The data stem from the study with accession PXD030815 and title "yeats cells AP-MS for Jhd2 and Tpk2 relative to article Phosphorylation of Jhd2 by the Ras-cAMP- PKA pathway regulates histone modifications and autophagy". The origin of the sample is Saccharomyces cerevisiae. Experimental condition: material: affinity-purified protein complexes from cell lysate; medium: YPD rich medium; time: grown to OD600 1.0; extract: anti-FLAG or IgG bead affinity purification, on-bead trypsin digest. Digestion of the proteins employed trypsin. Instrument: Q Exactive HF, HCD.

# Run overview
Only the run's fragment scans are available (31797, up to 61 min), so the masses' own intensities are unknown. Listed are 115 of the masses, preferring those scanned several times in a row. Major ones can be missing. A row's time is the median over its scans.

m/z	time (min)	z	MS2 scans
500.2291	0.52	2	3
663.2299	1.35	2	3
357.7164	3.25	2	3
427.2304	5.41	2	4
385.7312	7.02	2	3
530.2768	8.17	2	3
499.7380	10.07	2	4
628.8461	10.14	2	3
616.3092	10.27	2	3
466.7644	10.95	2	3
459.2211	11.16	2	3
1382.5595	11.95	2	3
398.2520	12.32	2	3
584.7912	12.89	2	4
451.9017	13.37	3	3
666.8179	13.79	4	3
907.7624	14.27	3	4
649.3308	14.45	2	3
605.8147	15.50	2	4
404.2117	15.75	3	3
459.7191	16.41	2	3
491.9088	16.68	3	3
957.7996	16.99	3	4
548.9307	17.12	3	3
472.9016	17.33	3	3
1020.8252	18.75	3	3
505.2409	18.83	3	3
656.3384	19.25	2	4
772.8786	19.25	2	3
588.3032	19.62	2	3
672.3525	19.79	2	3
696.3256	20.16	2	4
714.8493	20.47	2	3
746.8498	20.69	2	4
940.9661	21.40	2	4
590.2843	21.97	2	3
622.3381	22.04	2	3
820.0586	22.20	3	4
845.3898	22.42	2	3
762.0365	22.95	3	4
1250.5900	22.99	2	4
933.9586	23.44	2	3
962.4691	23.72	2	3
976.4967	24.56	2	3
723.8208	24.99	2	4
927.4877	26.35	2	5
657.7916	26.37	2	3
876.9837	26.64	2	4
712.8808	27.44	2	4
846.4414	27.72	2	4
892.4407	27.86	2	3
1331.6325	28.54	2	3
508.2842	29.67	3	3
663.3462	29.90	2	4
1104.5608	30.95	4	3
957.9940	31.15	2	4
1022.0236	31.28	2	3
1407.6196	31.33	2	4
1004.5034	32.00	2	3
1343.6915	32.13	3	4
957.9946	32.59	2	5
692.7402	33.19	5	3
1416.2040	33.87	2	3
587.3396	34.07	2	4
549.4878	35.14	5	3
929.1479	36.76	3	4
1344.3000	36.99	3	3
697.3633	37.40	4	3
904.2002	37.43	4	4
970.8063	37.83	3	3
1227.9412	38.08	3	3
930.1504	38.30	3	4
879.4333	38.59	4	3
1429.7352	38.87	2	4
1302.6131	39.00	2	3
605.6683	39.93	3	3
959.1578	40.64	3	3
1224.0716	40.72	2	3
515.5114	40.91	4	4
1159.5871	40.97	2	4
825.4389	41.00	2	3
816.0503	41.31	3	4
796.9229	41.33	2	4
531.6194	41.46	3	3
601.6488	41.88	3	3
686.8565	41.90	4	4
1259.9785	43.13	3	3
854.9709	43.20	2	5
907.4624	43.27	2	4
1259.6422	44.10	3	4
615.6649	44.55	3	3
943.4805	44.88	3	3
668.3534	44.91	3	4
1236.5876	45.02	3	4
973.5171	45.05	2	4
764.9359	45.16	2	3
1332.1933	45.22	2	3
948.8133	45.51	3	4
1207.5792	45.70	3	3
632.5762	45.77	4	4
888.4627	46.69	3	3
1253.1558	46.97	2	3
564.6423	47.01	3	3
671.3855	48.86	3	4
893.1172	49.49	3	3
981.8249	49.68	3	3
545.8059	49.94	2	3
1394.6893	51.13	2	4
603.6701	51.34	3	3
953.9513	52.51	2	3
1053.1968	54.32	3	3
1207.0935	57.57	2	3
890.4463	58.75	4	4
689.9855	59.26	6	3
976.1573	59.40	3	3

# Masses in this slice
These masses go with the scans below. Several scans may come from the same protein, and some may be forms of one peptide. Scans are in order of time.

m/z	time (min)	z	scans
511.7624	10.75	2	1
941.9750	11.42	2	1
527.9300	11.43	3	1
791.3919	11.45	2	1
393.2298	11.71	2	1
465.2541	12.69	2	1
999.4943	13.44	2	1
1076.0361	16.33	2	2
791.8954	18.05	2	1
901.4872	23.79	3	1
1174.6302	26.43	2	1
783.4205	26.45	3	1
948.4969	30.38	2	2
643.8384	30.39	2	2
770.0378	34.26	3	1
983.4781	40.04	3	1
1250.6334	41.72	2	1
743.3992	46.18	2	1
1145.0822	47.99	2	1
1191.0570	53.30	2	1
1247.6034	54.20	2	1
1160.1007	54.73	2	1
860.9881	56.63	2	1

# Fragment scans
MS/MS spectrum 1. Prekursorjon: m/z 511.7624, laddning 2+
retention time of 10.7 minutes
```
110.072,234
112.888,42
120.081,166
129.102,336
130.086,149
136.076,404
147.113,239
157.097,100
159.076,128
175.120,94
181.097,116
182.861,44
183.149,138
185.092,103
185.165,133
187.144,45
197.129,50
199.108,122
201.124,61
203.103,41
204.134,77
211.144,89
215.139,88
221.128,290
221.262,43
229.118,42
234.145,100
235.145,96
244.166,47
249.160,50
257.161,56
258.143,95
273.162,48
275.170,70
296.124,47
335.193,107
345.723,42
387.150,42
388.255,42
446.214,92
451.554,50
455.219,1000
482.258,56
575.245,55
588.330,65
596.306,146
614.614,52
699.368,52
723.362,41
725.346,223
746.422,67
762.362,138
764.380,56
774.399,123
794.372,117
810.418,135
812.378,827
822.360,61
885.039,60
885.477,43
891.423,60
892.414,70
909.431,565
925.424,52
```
Leading candidate: IPSENFTSK - 99%
Source protein: Serine hydroxymethyltransferase, mitochondrial (SHM1, P37292)
What each peak is: F immonium = 120.081, y1-H2O+ = 129.102, y1-NH3+ = 130.086, y1+ = 147.113, int. PS-CO = 157.097, a2+ = 183.149, int. PS = 185.092, b2+ = 211.144, y2+ = 234.145, y3+ = 335.193, y8-H2O++ = 446.214, y8++ = 455.219, y4+ = 482.258, int. PSENF = 575.245, y5+ = 596.306, y6+ = 725.346, y7-H2O+ = 794.372, y7+ = 812.378, y8-H2O+ = 891.423, y8+ = 909.431

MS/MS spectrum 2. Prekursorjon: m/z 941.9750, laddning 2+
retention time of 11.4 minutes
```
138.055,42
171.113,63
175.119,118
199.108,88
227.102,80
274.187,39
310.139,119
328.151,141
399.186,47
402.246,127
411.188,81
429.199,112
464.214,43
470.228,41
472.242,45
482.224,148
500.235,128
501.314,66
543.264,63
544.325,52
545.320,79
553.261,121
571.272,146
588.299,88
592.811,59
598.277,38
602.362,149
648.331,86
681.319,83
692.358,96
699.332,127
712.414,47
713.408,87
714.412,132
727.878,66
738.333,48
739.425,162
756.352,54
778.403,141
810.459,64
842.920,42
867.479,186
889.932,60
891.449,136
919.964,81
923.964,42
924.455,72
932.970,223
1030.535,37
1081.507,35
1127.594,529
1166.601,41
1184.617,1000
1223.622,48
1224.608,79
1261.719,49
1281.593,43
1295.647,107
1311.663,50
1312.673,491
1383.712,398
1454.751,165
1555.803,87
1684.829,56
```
Leading candidate: TPETAAQGPYGAHTVQVR - 99%
Source protein: Putative mitochondrial carnitine O-acetyltransferase (YAT1, P80235)
What each peak is: a2+ = 171.113, y1+ = 175.119, b2+ = 199.108, int. PE = 227.102, y2+ = 274.187, b3-H2O+ = 310.139, b3+ = 328.151, int. PETA = 399.186, y3+ = 402.246, b4-H2O+ = 411.188, b4+ = 429.199, a5+ = 472.242, b5-H2O+ = 482.224, b5+ = 500.235, y4+ = 501.314, b6-H2O+ = 553.261, b6+ = 571.272, y11++ = 592.811, y5+ = 602.362, y12-NH3++ = 648.331, b7-H2O+ = 681.319, y13++ = 692.358, b7+ = 699.332, y14++ = 727.878, y6+ = 739.425, b8+ = 756.352, y15++ = 778.403, y7+ = 810.459, y16++ = 842.920, y8+ = 867.479, y17++ = 891.449, p-H2O++ = 932.970, y9+ = 1030.535, y10+ = 1127.594, y11-H2O+ = 1166.601, y11+ = 1184.617, b13+ = 1281.593, y12-NH3+ = 1295.647, y12+ = 1312.673, y13+ = 1383.712, y14+ = 1454.751, y15+ = 1555.803, y16+ = 1684.829

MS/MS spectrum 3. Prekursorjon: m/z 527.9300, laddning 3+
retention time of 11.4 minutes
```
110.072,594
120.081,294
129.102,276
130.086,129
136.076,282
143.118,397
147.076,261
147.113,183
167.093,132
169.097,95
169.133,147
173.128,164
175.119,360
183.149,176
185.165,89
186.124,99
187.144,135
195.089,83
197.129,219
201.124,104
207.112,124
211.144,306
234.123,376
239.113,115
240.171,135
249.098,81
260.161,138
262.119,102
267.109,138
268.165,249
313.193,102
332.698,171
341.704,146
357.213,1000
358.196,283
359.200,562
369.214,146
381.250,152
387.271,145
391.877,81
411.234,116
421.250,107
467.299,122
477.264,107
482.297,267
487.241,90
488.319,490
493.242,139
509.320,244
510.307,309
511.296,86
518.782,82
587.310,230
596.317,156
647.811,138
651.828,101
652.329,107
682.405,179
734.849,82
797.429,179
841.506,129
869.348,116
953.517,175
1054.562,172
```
Leading candidate: NFEHTGVDGHTVLR - 99%
Source protein: Putative mitochondrial carnitine O-acetyltransferase (YAT1, P80235)
What each peak is: H immonium = 110.072, F immonium = 120.081, y1+ = 175.119, a2+ = 234.123, b2+ = 262.119, y5++ = 313.193, y6-H2O++ = 332.698, y6++ = 341.704, y3+ = 387.271, y9++ = 477.264, y4+ = 488.319, y10-H2O++ = 518.782, y11-H2O++ = 587.310, y11++ = 596.317, y12-H2O++ = 651.828, y12-NH3++ = 652.329, y6+ = 682.405, y7+ = 797.429, y9+ = 953.517, y10+ = 1054.562

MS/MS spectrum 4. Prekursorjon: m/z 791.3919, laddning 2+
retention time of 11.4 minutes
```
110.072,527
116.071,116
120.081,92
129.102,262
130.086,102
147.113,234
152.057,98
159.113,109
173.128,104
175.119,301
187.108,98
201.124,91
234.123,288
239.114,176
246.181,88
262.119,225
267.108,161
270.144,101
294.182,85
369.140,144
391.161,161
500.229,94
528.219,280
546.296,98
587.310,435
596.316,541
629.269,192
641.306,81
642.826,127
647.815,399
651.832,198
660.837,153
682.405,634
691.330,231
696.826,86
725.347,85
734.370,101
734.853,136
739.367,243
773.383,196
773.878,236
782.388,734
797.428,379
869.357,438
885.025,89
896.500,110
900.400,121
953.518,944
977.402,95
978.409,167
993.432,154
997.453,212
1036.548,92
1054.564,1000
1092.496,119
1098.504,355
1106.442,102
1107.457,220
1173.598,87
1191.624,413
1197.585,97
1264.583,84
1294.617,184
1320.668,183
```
The same neutral mass as scan 3, at another charge and at about the same time. The peaks in common include that scan's b2+, y1+, y6+, y7+, y9+, y10+ and y11++.
Leading candidate: NFEHTGVDGHTVLR - 99%
Source protein: Putative mitochondrial carnitine O-acetyltransferase (YAT1, P80235)
What each peak is: H immonium = 110.072, F immonium = 120.081, int. TV-CO = 173.128, y1+ = 175.119, int. TV = 201.124, a2+ = 234.123, int. HT = 239.114, b2+ = 262.119, int. EH = 267.108, b3+ = 391.161, a4+ = 500.229, b4+ = 528.219, y11-H2O++ = 587.310, y11++ = 596.316, b5+ = 629.269, y12-H2O++ = 651.832, y12++ = 660.837, y6+ = 682.405, y13++ = 734.370, p-H2O++ = 782.388, y7+ = 797.428, y8+ = 896.500, y9+ = 953.518, y10-H2O+ = 1036.548, y10+ = 1054.564, y11+ = 1191.624, y12+ = 1320.668

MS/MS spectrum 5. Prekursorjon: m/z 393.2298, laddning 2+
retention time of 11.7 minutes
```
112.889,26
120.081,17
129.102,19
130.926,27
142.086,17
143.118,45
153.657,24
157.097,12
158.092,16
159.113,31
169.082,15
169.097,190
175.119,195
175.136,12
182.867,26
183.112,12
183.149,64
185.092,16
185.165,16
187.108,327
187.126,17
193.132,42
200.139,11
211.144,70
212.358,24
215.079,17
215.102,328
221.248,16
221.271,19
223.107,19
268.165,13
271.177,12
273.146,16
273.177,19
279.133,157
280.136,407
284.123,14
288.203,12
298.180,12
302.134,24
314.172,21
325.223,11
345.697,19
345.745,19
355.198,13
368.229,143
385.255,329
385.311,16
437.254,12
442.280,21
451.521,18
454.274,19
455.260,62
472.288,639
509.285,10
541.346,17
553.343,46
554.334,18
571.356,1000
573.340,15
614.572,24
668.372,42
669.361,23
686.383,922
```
Leading candidate: VDVSPLR - 99%
Source protein: Small ribosomal subunit protein uS7 (RPS5, P26783)
What each peak is: int. SP-CO = 157.097, y1-NH3+ = 158.092, y1+ = 175.119, int. PL-CO = 183.149, int. SP = 185.092, a2+ = 187.108, int. PL = 211.144, b2+ = 215.102, y2-NH3+ = 271.177, int. DVS-H2O = 284.123, y2+ = 288.203, int. DVS = 302.134, b3+ = 314.172, y3-NH3+ = 368.229, y3+ = 385.255, y4-H2O+ = 454.274, y4-NH3+ = 455.260, y4+ = 472.288, y5-H2O+ = 553.343, y5-NH3+ = 554.334, y5+ = 571.356, y6-H2O+ = 668.372, y6-NH3+ = 669.361, y6+ = 686.383

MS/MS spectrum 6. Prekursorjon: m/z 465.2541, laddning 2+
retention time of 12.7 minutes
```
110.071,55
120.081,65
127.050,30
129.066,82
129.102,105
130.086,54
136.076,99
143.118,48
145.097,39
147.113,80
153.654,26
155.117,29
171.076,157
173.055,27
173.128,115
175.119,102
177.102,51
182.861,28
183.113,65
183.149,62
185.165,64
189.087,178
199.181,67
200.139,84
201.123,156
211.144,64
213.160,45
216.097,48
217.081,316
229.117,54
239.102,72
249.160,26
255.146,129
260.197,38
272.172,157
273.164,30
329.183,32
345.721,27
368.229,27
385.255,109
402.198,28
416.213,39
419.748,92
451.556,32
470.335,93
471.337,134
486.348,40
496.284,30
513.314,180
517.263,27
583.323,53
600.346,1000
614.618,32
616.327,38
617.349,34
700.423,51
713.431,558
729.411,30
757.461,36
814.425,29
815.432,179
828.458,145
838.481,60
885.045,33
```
Leading candidate: TDISQLPR - 99%
Source protein: Protein GVP36 (GVP36, P40531)
What each peak is: int. IS-CO = 173.128, y1+ = 175.119, int. IS-H2O = 183.113, int. LP-CO = 183.149, a2+ = 189.087, int. IS = 201.123, int. LP = 211.144, int. SQ = 216.097, b2+ = 217.081, int. DI = 229.117, y2-NH3+ = 255.146, y2+ = 272.172, int. ISQ = 329.183, y3-NH3+ = 368.229, y3+ = 385.255, y4-NH3+ = 496.284, y4+ = 513.314, y5-NH3+ = 583.323, y5+ = 600.346, y6+ = 713.431, y7+ = 828.458

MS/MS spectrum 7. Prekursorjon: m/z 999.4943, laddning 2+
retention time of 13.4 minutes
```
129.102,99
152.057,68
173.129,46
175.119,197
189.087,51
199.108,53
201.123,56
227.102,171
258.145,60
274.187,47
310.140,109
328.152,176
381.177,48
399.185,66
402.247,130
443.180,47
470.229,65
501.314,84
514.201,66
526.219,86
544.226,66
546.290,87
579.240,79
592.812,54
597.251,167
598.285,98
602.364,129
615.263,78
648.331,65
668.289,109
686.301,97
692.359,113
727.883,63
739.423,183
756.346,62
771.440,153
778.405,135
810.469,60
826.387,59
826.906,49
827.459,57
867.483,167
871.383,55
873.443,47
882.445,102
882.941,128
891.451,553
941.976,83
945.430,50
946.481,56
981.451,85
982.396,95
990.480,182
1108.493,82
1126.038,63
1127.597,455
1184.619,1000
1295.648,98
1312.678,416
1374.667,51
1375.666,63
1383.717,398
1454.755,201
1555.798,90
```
Relative to scan 2, the neutral mass is about 115.04 Da heavier. Recurring here: scan 2's y12+, y13+, y13++, y14+, y14++, y15+, y15++ and y17++. Moved by the same mass: that scan's b3+ to 443.180 (b4+ here), b4+ to 544.226 (b5+ here), b5+ to 615.263 (b6+ here), b6+ to 686.301 (b7+ here), b8+ to 871.383 (b9+ here).
Leading candidate: DTPETAAQGPYGAHTVQVR - 90%
Source protein: Putative mitochondrial carnitine O-acetyltransferase (YAT1, P80235)
What each peak is: int. TV-CO = 173.129, y1+ = 175.119, a2+ = 189.087, int. TP = 199.108, int. TV = 201.123, int. PE = 227.102, y2+ = 274.187, int. TPE-H2O = 310.140, int. TPE = 328.152, int. PETA = 399.185, y3+ = 402.247, b4+ = 443.180, y4+ = 501.314, b5-H2O+ = 526.219, b5+ = 544.226, y11++ = 592.812, b6-H2O+ = 597.251, int. PETAAQ = 598.285, y5+ = 602.364, b6+ = 615.263, y12-NH3++ = 648.331, b7-H2O+ = 668.289, b7+ = 686.301, y13++ = 692.359, y14++ = 727.883, y6+ = 739.423, y15++ = 778.405, y8+ = 867.483, b9+ = 871.383, y17-H2O++ = 882.445, y17-NH3++ = 882.941, y17++ = 891.451, y18++ = 941.976, p-H2O++ = 990.480, y10+ = 1127.597, y11+ = 1184.619, y12-NH3+ = 1295.648, y12+ = 1312.678, y13+ = 1383.717, y14+ = 1454.755, y15+ = 1555.798

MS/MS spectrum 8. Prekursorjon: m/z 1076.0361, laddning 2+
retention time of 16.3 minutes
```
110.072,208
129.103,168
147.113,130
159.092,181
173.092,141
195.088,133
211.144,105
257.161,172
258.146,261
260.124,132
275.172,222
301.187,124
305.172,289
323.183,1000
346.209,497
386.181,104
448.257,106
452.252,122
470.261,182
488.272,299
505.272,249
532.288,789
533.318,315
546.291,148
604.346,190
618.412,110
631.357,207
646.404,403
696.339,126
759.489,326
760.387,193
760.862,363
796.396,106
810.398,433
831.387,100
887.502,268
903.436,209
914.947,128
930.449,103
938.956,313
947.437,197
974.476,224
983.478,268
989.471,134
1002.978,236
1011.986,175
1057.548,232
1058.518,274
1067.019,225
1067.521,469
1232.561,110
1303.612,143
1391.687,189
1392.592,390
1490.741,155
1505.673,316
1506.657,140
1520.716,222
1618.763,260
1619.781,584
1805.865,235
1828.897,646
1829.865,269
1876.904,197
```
Leading candidate: KGHPIIIC(cam)NENDEVWAQK - 99%
Source protein: Glutamine--fructose-6-phosphate aminotransferase [isomerizing] (GFA1, P14742)
What each peak is: H immonium = 110.072, y1-H2O+ = 129.103, y1+ = 147.113, W immonium = 159.092, int. GH = 195.088, int. PI = 211.144, y2-H2O+ = 257.161, y2-NH3+ = 258.146, y2+ = 275.172, b3-H2O+ = 305.172, b3+ = 323.183, y3+ = 346.209, int. WAQ = 386.181, y4+ = 532.288, b5+ = 533.318, a6+ = 618.412, y5+ = 631.357, b6+ = 646.404, b12++ = 696.339, b7+ = 759.489, b13++ = 760.862, b14++ = 810.398, b15++ = 903.436, y15++ = 914.947, b16-NH3++ = 930.449, b16++ = 938.956, y16-H2O++ = 974.476, y16++ = 983.478, y8+ = 989.471, b17++ = 1002.978, y17++ = 1011.986, p-NH3++ = 1067.521, y10+ = 1232.561, b12+ = 1391.687, y11+ = 1392.592, y12+ = 1505.673, b13+ = 1520.716, y13+ = 1618.763, b14+ = 1619.781, b15+ = 1805.865, y15+ = 1828.897, b16+ = 1876.904

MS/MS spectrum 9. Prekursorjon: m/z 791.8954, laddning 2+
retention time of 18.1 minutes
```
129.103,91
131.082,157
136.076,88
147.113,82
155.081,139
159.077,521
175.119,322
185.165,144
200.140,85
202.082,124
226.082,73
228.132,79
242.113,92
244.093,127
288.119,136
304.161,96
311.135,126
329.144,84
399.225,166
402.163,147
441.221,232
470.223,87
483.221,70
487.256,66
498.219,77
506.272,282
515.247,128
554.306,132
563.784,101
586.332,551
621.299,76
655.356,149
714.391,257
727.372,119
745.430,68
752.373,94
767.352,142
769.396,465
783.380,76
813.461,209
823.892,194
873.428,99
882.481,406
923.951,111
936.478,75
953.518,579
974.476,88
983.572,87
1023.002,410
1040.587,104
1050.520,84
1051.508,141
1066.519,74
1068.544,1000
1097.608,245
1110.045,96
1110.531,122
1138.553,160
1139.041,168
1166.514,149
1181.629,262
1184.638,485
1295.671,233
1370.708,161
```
Leading candidate: SAENLDALNTLHER - 99%
Source protein: Putative mitochondrial carnitine O-acetyltransferase (YAT1, P80235)
What each peak is: a2+ = 131.082, b2+ = 159.077, y1+ = 175.119, int. NL-CO = 200.140, int. EN-H2O = 226.082, int. NL = 228.132, int. EN = 244.093, b3+ = 288.119, y2+ = 304.161, b4+ = 402.163, y3+ = 441.221, b5-NH3+ = 498.219, b5+ = 515.247, y4+ = 554.306, y5+ = 655.356, y6-NH3+ = 752.373, y6+ = 769.396, p-NH3++ = 783.380, y7+ = 882.481, y8+ = 953.518, y9+ = 1068.544, y10+ = 1181.629, y11+ = 1295.671

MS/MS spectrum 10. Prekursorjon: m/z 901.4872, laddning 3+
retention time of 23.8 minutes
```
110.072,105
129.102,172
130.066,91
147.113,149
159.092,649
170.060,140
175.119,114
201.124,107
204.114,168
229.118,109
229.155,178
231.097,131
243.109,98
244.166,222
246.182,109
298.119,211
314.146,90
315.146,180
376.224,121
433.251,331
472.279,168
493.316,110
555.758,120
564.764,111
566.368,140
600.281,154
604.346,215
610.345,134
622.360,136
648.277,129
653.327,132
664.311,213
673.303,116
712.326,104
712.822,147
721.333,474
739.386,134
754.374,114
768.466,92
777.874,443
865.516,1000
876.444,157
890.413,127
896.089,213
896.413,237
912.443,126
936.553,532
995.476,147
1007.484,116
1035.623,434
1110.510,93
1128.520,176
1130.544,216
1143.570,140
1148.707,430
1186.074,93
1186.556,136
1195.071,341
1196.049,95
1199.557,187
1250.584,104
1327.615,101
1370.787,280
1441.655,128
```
Leading candidate: TELTHATSASEAQNILVAPGPIKEPK - 99%
Source protein: Protein GVP36 (GVP36, P40531)
What each peak is: H immonium = 110.072, y1-H2O+ = 129.102, y1+ = 147.113, b2+ = 231.097, int. QN = 243.109, y2+ = 244.166, int. AQN = 314.146, y7-NH3++ = 376.224, int. PGPIK = 493.316, b11-H2O++ = 555.758, b11++ = 564.764, b12++ = 600.281, int. PGPIKE = 622.360, b6+ = 653.327, b13++ = 664.311, b14-H2O++ = 712.326, b14-NH3++ = 712.822, b14++ = 721.333, b7+ = 754.374, y7+ = 768.466, b15++ = 777.874, y8+ = 865.516, b9+ = 912.443, y9+ = 936.553, y10+ = 1035.623, b11-H2O+ = 1110.510, b11+ = 1128.520, y11+ = 1148.707, b12+ = 1199.557, b13+ = 1327.615, b14+ = 1441.655

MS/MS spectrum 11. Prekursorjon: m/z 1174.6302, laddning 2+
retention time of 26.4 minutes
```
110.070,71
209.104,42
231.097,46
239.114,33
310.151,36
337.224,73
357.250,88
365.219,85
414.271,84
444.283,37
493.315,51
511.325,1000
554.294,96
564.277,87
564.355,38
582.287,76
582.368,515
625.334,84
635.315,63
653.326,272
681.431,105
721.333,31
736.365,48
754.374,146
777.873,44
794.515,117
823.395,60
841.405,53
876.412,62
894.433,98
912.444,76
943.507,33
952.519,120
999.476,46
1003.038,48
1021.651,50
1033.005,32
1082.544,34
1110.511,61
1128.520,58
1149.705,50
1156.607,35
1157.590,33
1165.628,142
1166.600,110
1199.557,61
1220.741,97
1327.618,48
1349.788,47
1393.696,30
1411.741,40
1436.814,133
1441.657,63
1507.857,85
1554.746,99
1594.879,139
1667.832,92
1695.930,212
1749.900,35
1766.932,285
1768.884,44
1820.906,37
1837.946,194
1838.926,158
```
Compared with scan 10, the neutral mass is about 354.19 Da lighter. Shared peaks include scan 10's b7+, b9+, b11+, b12+, b13+, b14+, b14++ and b15++. Shifted by that mass: that scan's y7+ to 414.271 (y4+ here), y8+ to 511.325 (y5+ here), y9+ to 582.368 (y6+ here), y10+ to 681.431 (y7+ here), y11+ to 794.515 (y8+ here).
Leading candidate: TELTHATSASEAQNILVAPGPIK - 99%
Source protein: Protein GVP36 (GVP36, P40531)
What each peak is: H immonium = 110.070, int. HA = 209.104, b2+ = 231.097, int. TH = 239.114, int. THA = 310.151, y3+ = 357.250, int. PGPI = 365.219, y4+ = 414.271, y5+ = 511.325, a5+ = 554.294, b5-H2O+ = 564.277, b5+ = 582.287, y6+ = 582.368, a6+ = 625.334, b6-H2O+ = 635.315, b6+ = 653.326, y7+ = 681.431, b14++ = 721.333, b7-H2O+ = 736.365, b7+ = 754.374, b15++ = 777.873, y8+ = 794.515, b8-H2O+ = 823.395, b8+ = 841.405, b9-H2O+ = 894.433, b9+ = 912.444, y19-H2O++ = 943.507, y19++ = 952.519, b10+ = 999.476, y20++ = 1003.038, y10+ = 1021.651, b11-H2O+ = 1110.511, b11+ = 1128.520, y11+ = 1149.705, p-H2O++ = 1165.628, b12+ = 1199.557, y12+ = 1220.741, b13+ = 1327.618, y13+ = 1349.788, y14+ = 1436.814, b14+ = 1441.657, y15+ = 1507.857, b15+ = 1554.746, y16+ = 1594.879, b16+ = 1667.832, y17+ = 1695.930, b18-NH3+ = 1820.906, b18+ = 1837.946

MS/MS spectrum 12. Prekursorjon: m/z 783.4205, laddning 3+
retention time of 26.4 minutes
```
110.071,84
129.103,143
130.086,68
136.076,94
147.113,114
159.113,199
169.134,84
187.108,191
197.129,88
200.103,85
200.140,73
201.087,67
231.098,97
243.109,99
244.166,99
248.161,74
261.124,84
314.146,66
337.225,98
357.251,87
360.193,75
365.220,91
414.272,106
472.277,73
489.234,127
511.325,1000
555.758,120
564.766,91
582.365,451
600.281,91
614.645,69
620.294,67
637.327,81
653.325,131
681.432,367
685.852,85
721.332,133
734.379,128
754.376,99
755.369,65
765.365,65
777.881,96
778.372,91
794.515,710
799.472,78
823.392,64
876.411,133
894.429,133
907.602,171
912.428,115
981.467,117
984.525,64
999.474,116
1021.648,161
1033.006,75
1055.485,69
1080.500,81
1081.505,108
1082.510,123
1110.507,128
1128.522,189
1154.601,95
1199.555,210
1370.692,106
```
Same neutral mass as scan 11, in a different charge state and at about the same time. Recurring here: that scan's b15++, y3+, y4+, y5+, y6+, y7+, y8+ and y10+.
Leading candidate: TELTHATSASEAQNILVAPGPIK - 99%
Source protein: Protein GVP36 (GVP36, P40531)
What each peak is: H immonium = 110.071, y1-H2O+ = 129.103, y1-NH3+ = 130.086, y1+ = 147.113, int. AQ = 200.103, int. EA = 201.087, b2+ = 231.098, int. QN = 243.109, int. AQN = 314.146, y3+ = 357.251, int. PGPI = 365.220, y4+ = 414.272, y5+ = 511.325, b11-H2O++ = 555.758, b11++ = 564.766, y6+ = 582.365, b12++ = 600.281, b6+ = 653.325, y7+ = 681.432, b14++ = 721.332, b7+ = 754.376, b15++ = 777.881, y8+ = 794.515, b8-H2O+ = 823.392, b9-H2O+ = 894.429, y9+ = 907.602, b10-H2O+ = 981.467, b10+ = 999.474, y10+ = 1021.648, b11-H2O+ = 1110.507, b11+ = 1128.522, b12+ = 1199.555

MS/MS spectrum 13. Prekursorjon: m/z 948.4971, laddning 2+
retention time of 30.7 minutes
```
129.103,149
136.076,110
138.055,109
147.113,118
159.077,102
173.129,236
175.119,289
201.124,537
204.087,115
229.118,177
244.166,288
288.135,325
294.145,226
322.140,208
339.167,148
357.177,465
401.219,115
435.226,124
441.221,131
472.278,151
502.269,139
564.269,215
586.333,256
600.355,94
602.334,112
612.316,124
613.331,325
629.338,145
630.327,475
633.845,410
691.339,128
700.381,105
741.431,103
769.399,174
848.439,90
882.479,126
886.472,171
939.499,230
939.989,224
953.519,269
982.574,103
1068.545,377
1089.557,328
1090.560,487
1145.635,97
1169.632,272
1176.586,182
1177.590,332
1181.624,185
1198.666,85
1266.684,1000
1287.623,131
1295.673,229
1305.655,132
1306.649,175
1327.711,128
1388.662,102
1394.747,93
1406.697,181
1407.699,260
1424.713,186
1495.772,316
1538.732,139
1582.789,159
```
Against scan 9, this peptide measures about 313.20 Da heavier. Recurring here: that scan's y1+, y3+, y6+, y7+, y8+, y9+, y10+ and y11+. Shifted by that mass: that scan's b2+ to 472.278 (b5+ here).
Leading candidate: TVLSAENLDALNTLHER - 99%
Source protein: Putative mitochondrial carnitine O-acetyltransferase (YAT1, P80235)
What each peak is: a2+ = 173.129, y1+ = 175.119, b2+ = 201.124, int. ENL-H2O = 339.167, int. ENL = 357.177, y3+ = 441.221, b5+ = 472.278, y6+ = 769.399, y15++ = 848.439, y7+ = 882.479, p-H2O++ = 939.499, p-NH3++ = 939.989, y8+ = 953.519, y9+ = 1068.545, y10+ = 1181.624, y11+ = 1295.673, y12-H2O+ = 1406.697, y12-NH3+ = 1407.699, y12+ = 1424.713, y14+ = 1582.789

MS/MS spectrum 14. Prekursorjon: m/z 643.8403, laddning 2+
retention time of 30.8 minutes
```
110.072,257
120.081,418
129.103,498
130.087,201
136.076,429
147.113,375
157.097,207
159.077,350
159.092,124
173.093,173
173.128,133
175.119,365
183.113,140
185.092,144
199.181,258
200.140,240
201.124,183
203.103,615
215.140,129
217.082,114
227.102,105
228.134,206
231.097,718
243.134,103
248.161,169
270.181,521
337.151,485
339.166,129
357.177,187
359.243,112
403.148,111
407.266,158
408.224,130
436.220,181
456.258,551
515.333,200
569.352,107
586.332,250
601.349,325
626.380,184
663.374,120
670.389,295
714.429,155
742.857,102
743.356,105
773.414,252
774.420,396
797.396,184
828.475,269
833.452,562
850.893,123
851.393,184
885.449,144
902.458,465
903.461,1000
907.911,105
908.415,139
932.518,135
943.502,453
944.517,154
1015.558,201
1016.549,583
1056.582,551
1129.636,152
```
Leading candidate: TELDNLGHFLK - 99%
Source protein: Phosphorelay intermediate protein YPD1 (YPD1, Q07688)
What each peak is: H immonium = 110.072, F immonium = 120.081, y1-H2O+ = 129.103, y1-NH3+ = 130.087, y1+ = 147.113, a2+ = 203.103, b2+ = 231.097, y3+ = 407.266, y5+ = 601.349, y6+ = 714.429, b7+ = 743.356, y7+ = 828.475, y8+ = 943.502, y9+ = 1056.582

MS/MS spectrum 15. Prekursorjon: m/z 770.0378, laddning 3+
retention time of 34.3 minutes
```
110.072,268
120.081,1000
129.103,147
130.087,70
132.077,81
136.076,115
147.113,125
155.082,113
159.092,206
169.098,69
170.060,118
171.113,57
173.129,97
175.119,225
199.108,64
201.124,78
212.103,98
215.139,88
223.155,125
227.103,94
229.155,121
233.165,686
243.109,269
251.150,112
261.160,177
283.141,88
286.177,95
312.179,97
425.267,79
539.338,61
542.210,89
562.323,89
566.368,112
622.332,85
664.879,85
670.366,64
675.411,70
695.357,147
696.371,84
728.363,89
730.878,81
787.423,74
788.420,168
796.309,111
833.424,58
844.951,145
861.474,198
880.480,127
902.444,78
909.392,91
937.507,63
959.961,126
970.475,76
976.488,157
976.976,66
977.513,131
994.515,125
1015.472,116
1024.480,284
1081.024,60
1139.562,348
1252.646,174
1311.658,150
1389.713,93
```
Leading candidate: FLEDDDLAHIYDGELHIHR - 99%
Source protein: Glutamine--fructose-6-phosphate aminotransferase [isomerizing] (GFA1, P14742)
What each peak is: H immonium = 110.072, F immonium = 120.081, Y immonium = 136.076, y1+ = 175.119, int. HI-CO = 223.155, a2+ = 233.165, int. HI = 251.150, b2+ = 261.160, y2+ = 312.179, y3+ = 425.267, y4+ = 562.323, y5+ = 675.411, y11++ = 695.357, y12++ = 730.878, y13++ = 787.423, y7+ = 861.474, y15++ = 902.444, y16++ = 959.961, y8+ = 976.488, y17-H2O++ = 1015.472, y17++ = 1024.480, y18++ = 1081.024, y9+ = 1139.562, y10+ = 1252.646, y11+ = 1389.713

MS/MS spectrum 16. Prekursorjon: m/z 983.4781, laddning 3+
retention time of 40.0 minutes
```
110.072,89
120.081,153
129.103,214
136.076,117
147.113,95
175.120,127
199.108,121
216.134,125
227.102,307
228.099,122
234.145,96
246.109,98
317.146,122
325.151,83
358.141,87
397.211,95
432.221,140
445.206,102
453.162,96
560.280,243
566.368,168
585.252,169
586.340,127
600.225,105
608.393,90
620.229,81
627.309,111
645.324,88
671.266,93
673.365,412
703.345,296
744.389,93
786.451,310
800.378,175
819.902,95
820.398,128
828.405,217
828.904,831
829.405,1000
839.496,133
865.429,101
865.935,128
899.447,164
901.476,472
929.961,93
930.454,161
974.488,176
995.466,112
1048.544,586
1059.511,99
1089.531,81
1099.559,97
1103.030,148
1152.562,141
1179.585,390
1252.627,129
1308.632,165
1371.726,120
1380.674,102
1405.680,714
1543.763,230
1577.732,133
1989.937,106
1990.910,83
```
Leading candidate: TSGAQSLVSKPVSEGDPEMFDILQQER - 99%
Source protein: Serine hydroxymethyltransferase, mitochondrial (SHM1, P37292)
What each peak is: F immonium = 120.081, y1+ = 175.120, int. PE-CO = 199.108, int. SK = 216.134, int. PE = 227.102, b3-H2O+ = 228.099, b3+ = 246.109, b4+ = 317.146, int. PEM = 358.141, y3+ = 432.221, b5+ = 445.206, y4+ = 560.280, int. PVSEGD = 585.252, b7-H2O+ = 627.309, b7+ = 645.324, y5+ = 673.365, y11++ = 703.345, b8+ = 744.389, y6+ = 786.451, y7+ = 901.476, y17++ = 995.466, y8+ = 1048.544, y18++ = 1059.511, y19++ = 1103.030, y20++ = 1152.562, y9+ = 1179.585, y22++ = 1252.627, y10+ = 1308.632, b14+ = 1371.726, y25++ = 1380.674, y11+ = 1405.680, b16+ = 1543.763, y13+ = 1577.732, y17+ = 1989.937

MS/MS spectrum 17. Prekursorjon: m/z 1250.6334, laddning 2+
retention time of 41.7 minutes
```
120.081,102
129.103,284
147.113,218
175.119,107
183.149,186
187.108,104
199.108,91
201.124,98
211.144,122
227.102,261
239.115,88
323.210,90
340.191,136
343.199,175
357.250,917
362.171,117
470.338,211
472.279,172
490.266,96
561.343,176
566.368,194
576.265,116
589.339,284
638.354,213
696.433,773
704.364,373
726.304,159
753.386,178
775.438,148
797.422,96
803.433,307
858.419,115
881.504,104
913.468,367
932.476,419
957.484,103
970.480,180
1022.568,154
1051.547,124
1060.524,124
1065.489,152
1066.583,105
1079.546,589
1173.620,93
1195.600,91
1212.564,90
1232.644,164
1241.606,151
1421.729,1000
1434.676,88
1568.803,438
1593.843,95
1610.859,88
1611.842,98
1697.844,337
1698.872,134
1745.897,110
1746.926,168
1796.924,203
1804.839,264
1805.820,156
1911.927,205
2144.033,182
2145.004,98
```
Leading candidate: KVDFVDVEFPEENAGQPEIPLK - 99%
Source protein: Glutamine--fructose-6-phosphate aminotransferase [isomerizing] (GFA1, P14742)
What each peak is: F immonium = 120.081, y1-H2O+ = 129.103, y1+ = 147.113, int. PE-CO = 199.108, b2-NH3+ = 211.144, int. PE = 227.102, b3+ = 343.199, y3+ = 357.250, int. VDF = 362.171, y4+ = 470.338, b4+ = 490.266, a5+ = 561.343, b5+ = 589.339, y6+ = 696.433, b6+ = 704.364, a7+ = 775.438, b7+ = 803.433, y8+ = 881.504, b8+ = 932.476, a9+ = 1051.547, y10+ = 1066.583, b9+ = 1079.546, y13+ = 1421.729, b12+ = 1434.676, y14+ = 1568.803, y15+ = 1697.844, y16+ = 1796.924, b16+ = 1804.839, y17+ = 1911.927, b19+ = 2144.033

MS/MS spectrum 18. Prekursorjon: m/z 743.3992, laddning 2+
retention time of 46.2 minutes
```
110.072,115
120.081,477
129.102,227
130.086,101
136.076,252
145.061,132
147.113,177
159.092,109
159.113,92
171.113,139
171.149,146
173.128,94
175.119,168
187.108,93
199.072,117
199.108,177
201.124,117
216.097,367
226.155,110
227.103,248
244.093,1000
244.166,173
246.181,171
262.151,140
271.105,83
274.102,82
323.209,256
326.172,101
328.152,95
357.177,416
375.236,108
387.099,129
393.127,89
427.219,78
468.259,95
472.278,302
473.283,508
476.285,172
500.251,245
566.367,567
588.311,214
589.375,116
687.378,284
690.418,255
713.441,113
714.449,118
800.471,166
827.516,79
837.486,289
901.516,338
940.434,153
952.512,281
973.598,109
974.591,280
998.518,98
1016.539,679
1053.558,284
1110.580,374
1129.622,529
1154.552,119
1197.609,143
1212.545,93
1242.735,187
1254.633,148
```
Leading candidate: (cam)-GEIIDTLVDGLQR - 50%; GE(cam)IIDTLVDGLQR - 25%
The fragments leave the site open.
Source protein: Glutamine--fructose-6-phosphate aminotransferase [isomerizing] (GFA1, P14742), if the peptide is right
What each peak is, assuming the first: y1+ = 175.119, a2+ = 216.097, b2+ = 244.093, b3+ = 357.177, y4+ = 473.283, y5+ = 588.311, y6+ = 687.378, y7+ = 800.471, y8+ = 901.516, y9-H2O+ = 998.518, y9+ = 1016.539, y10+ = 1129.622

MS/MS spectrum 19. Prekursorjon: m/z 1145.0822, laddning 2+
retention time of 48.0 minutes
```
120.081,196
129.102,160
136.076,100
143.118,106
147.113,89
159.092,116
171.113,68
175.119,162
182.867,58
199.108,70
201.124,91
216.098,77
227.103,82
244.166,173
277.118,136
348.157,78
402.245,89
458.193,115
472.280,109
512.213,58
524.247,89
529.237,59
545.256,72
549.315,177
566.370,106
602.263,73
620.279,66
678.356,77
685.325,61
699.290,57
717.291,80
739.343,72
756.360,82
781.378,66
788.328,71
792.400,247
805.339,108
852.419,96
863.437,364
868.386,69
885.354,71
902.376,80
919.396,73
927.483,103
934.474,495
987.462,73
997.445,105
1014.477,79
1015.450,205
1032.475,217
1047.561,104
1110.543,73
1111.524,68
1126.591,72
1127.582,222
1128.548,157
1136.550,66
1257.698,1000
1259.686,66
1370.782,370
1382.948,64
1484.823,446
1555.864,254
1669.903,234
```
Leading candidate: FEAGSQNANLLPIAANEFNLR - 99%
Source protein: Glutamine--fructose-6-phosphate aminotransferase [isomerizing] (GFA1, P14742)
What each peak is: F immonium = 120.081, y1+ = 175.119, int. SQ = 216.098, b2+ = 277.118, b3+ = 348.157, y3+ = 402.245, y4+ = 549.315, b6-H2O+ = 602.263, y5+ = 678.356, b7-NH3+ = 717.291, b8-NH3+ = 788.328, y6+ = 792.400, b8+ = 805.339, y7+ = 863.437, b9-NH3+ = 902.376, b9+ = 919.396, y8+ = 934.474, b10-H2O+ = 1014.477, b10-NH3+ = 1015.450, b10+ = 1032.475, y9+ = 1047.561, y10-H2O+ = 1126.591, y10-NH3+ = 1127.582, y11+ = 1257.698, y12+ = 1370.782, y13+ = 1484.823, y14+ = 1555.864, y15+ = 1669.903

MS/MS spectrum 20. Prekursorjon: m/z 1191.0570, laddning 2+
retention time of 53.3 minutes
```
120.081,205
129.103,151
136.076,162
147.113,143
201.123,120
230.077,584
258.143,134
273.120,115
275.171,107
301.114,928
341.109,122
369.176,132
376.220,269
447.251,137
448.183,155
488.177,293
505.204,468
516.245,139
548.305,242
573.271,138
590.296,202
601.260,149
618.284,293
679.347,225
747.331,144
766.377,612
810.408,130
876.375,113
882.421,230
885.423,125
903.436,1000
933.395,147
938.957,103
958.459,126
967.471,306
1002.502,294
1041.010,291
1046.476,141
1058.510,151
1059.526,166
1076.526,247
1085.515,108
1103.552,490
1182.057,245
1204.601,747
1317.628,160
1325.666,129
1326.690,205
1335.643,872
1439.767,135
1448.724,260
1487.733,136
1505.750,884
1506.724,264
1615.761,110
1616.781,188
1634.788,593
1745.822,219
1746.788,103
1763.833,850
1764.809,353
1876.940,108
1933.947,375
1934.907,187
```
Leading candidate: NDAFGIEEGLMTTVHSMTATQK - 99%
Source protein: Glyceraldehyde-3-phosphate dehydrogenase 2 (TDH2, P00358) (or a close relative)
What each peak is: F immonium = 120.081, y1-H2O+ = 129.103, y1+ = 147.113, int. TV = 201.123, b2+ = 230.077, y2-NH3+ = 258.143, a3+ = 273.120, y2+ = 275.171, b3+ = 301.114, y3+ = 376.220, y4+ = 447.251, b4+ = 448.183, b5-NH3+ = 488.177, b5+ = 505.204, y5+ = 548.305, a6+ = 590.296, b6-NH3+ = 601.260, b6+ = 618.284, y6+ = 679.347, b7+ = 747.331, y7+ = 766.377, b8+ = 876.375, y16++ = 882.421, y8-H2O+ = 885.423, y8+ = 903.436, b9+ = 933.395, y17++ = 938.957, y18-H2O++ = 958.459, y18++ = 967.471, y9+ = 1002.502, y19++ = 1041.010, b10+ = 1046.476, y20++ = 1076.526, y10+ = 1103.552, p-H2O++ = 1182.057, y11+ = 1204.601, y12-H2O+ = 1317.628, y12+ = 1335.643, y13+ = 1448.724, y14-H2O+ = 1487.733, y14+ = 1505.750, y15-H2O+ = 1616.781, y15+ = 1634.788, y16-H2O+ = 1745.822, y16-NH3+ = 1746.788, y16+ = 1763.833, y18+ = 1933.947

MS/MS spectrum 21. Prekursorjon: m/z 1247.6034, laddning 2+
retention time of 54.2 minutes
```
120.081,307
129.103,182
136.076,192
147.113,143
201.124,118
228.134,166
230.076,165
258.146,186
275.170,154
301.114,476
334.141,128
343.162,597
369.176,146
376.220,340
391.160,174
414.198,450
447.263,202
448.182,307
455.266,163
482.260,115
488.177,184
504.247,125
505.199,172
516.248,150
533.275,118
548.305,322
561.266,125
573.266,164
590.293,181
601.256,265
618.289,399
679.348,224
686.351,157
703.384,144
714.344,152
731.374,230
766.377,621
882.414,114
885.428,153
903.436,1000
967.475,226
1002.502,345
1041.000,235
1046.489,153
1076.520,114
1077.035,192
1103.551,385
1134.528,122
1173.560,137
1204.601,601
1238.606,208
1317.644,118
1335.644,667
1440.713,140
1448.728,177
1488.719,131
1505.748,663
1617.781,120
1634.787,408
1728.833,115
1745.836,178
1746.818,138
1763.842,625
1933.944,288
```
Relative to scan 20, this peptide measures about 113.09 Da heavier. Recurring here: scan 20's y14+, y15+, y16+, y16++, y18+, y18++, y19++ and y20++. Moved by the same mass: scan 20's b2+ to 343.162 (b3+ here), b3+ to 414.198 (b4+ here), b4+ to 561.266 (b5+ here), b5+ to 618.289 (b6+ here), b6+ to 731.374 (b7+ here).
Leading candidate: INDAFGIEEGLMTTVHSMTATQK - 99%
Source protein: Glyceraldehyde-3-phosphate dehydrogenase 2 (TDH2, P00358) (or a close relative)
What each peak is: F immonium = 120.081, y1-H2O+ = 129.103, y1+ = 147.113, int. TV = 201.124, b2+ = 228.134, int. ND = 230.076, y2-NH3+ = 258.146, y2+ = 275.170, int. NDA = 301.114, int. DAF = 334.141, b3+ = 343.162, y3+ = 376.220, int. DAFG = 391.160, b4+ = 414.198, y4+ = 447.263, int. NDAF = 448.182, a5+ = 533.275, y5+ = 548.305, b5+ = 561.266, a6+ = 590.293, b6-NH3+ = 601.256, b6+ = 618.289, y6+ = 679.348, a7+ = 703.384, b7-NH3+ = 714.344, b7+ = 731.374, y7+ = 766.377, y16++ = 882.414, y8-H2O+ = 885.428, y8+ = 903.436, y18++ = 967.475, y9+ = 1002.502, y19++ = 1041.000, b10+ = 1046.489, y20++ = 1076.520, y10+ = 1103.551, y11+ = 1204.601, p-H2O++ = 1238.606, y12-H2O+ = 1317.644, y12+ = 1335.644, y13+ = 1448.728, y14-NH3+ = 1488.719, y14+ = 1505.748, y15-NH3+ = 1617.781, y15+ = 1634.787, b16+ = 1728.833, y16-H2O+ = 1745.836, y16-NH3+ = 1746.818, y16+ = 1763.842, y18+ = 1933.944

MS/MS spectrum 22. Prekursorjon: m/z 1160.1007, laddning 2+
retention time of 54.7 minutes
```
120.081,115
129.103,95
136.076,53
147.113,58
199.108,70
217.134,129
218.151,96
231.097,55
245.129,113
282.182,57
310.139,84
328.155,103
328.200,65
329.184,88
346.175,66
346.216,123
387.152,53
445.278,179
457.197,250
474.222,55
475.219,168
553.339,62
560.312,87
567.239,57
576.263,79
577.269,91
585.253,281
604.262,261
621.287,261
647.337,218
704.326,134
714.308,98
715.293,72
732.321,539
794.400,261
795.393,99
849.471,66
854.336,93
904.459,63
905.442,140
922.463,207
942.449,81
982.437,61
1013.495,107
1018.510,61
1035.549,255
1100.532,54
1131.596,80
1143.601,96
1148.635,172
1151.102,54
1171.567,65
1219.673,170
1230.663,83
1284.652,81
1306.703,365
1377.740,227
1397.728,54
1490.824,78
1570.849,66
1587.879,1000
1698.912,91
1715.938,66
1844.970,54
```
Leading candidate: FPTEEQPLASALLQFSDVQAK - 99%
Source protein: Protein GVP36 (GVP36, P40531)
What each peak is: F immonium = 120.081, y1-H2O+ = 129.103, y1+ = 147.113, int. PT = 199.108, a2+ = 217.134, y2+ = 218.151, int. TE = 231.097, b2+ = 245.129, int. PLA = 282.182, y3-H2O+ = 328.200, y3-NH3+ = 329.184, b3+ = 346.175, int. EEQ = 387.152, y4+ = 445.278, int. PTEE = 457.197, b4+ = 475.219, int. PLASAL = 553.339, a5+ = 576.263, int. PTEEQ = 585.253, b5+ = 604.262, y6+ = 647.337, a6+ = 704.326, b6-H2O+ = 714.308, b6-NH3+ = 715.293, b6+ = 732.321, y7+ = 794.400, y16-H2O++ = 849.471, y8-H2O+ = 904.459, y8-NH3+ = 905.442, y8+ = 922.463, b8+ = 942.449, b9+ = 1013.495, y9+ = 1035.549, b10+ = 1100.532, y10-NH3+ = 1131.596, y10+ = 1148.635, p-H2O++ = 1151.102, b11+ = 1171.567, y11+ = 1219.673, b12+ = 1284.652, y12+ = 1306.703, y13+ = 1377.740, b13+ = 1397.728, y14+ = 1490.824, y15-NH3+ = 1570.849, y15+ = 1587.879, y16-NH3+ = 1698.912, y16+ = 1715.938, y17+ = 1844.970

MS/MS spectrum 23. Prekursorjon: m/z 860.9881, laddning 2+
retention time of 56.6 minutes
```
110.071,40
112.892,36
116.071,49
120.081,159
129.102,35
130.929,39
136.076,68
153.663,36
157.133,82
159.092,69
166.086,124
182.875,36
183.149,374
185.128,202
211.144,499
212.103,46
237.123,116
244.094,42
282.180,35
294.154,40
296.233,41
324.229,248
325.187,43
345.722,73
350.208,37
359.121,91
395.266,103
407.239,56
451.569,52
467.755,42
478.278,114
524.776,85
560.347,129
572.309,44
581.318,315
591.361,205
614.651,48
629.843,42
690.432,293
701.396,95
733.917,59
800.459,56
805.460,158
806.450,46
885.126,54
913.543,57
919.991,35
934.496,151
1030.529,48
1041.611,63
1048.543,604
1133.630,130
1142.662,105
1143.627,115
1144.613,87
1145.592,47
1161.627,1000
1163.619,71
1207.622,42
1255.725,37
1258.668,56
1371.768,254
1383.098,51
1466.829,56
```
Leading candidate: HGVLALVDENLPIIAF - 99%
Source protein: Glutamine--fructose-6-phosphate aminotransferase [isomerizing] (GFA1, P14742)
What each peak is: H immonium = 110.071, F immonium = 120.081, int. LA-CO = 157.133, y1+ = 166.086, int. LP-CO = 183.149, int. LA = 185.128, int. LP = 211.144, y2+ = 237.123, int. EN = 244.094, b3+ = 294.154, int. LPI = 324.229, int. NLP = 325.187, y3+ = 350.208, int. DEN = 359.121, int. PIIA = 395.266, b4+ = 407.239, b9++ = 467.755, b5+ = 478.278, b10++ = 524.776, y5+ = 560.347, b11-H2O++ = 572.309, b11++ = 581.318, b6+ = 591.361, b12++ = 629.843, b7+ = 690.432, b14-H2O++ = 733.917, b8+ = 805.460, b9+ = 934.496, b10-H2O+ = 1030.529, b10+ = 1048.543, a11+ = 1133.630, b11-H2O+ = 1143.627, b11+ = 1161.627, b12+ = 1258.668, b13+ = 1371.768, b14-H2O+ = 1466.829

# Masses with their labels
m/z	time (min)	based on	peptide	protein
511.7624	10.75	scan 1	IPSENFTSK	SHM1
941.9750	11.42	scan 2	TPETAAQGPYGAHTVQVR	YAT1
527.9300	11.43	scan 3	NFEHTGVDGHTVLR	YAT1
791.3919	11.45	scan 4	NFEHTGVDGHTVLR	YAT1
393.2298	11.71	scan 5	VDVSPLR	RPS5
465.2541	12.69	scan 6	TDISQLPR	GVP36
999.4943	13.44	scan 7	DTPETAAQGPYGAHTVQVR	YAT1
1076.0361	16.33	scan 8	KGHPIIIC(cam)NENDEVWAQK	GFA1
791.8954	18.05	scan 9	SAENLDALNTLHER	YAT1
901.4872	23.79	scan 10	TELTHATSASEAQNILVAPGPIKEPK	GVP36
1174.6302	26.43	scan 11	TELTHATSASEAQNILVAPGPIK	GVP36
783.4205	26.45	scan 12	TELTHATSASEAQNILVAPGPIK	GVP36
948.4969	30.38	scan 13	TVLSAENLDALNTLHER	YAT1
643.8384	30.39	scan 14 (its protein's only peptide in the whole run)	TELDNLGHFLK	YPD1 (rests on one peptide)
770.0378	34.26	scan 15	FLEDDDLAHIYDGELHIHR	GFA1
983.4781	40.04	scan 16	TSGAQSLVSKPVSEGDPEMFDILQQER	SHM1
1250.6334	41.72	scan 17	KVDFVDVEFPEENAGQPEIPLK	GFA1
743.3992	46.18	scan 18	(cam)-GEIIDTLVDGLQR (uncertain)	GFA1, if the peptide is right
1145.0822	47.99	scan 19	FEAGSQNANLLPIAANEFNLR	GFA1
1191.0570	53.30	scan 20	NDAFGIEEGLMTTVHSMTATQK	TDH2 (or a close relative)
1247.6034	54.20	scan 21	INDAFGIEEGLMTTVHSMTATQK	TDH2 (or a close relative)
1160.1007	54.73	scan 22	FPTEEQPLASALLQFSDVQAK	GVP36
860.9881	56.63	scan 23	HGVLALVDENLPIIAF	GFA1

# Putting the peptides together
- Scans 1 and 16: 2 peptides of Serine hydroxymethyltransferase, mitochondrial (SHM1, P37292). These scans cover residues 22-48 and 58-66 of its 490 residues.
- Scans 2, 3, 4, 7, 9 and 13: 5 peptides of Putative mitochondrial carnitine O-acetyltransferase (YAT1, P80235). These scans cover residues 38-54, 105-123 and 343-356 of its 687 residues.
- Scans 6, 10, 11, 12 and 22: 4 peptides of Protein GVP36 (GVP36, P40531). These scans cover residues 47-54, 107-132 and 153-173 of its 326 residues.
- Scans 8, 15, 17, 19 and 23: 5 peptides of Glutamine--fructose-6-phosphate aminotransferase [isomerizing] (GFA1, P14742). These scans cover residues 212-233, 249-269, 306-324, 609-624 and 645-662 of its 717 residues. Scan 18 may belong here too.
- Scans 20 and 21: 2 peptides of Glyceraldehyde-3-phosphate dehydrogenase 2 (TDH2, P00358). These scans cover residues 162-184 of its 332 residues. Each could also come from a close relative.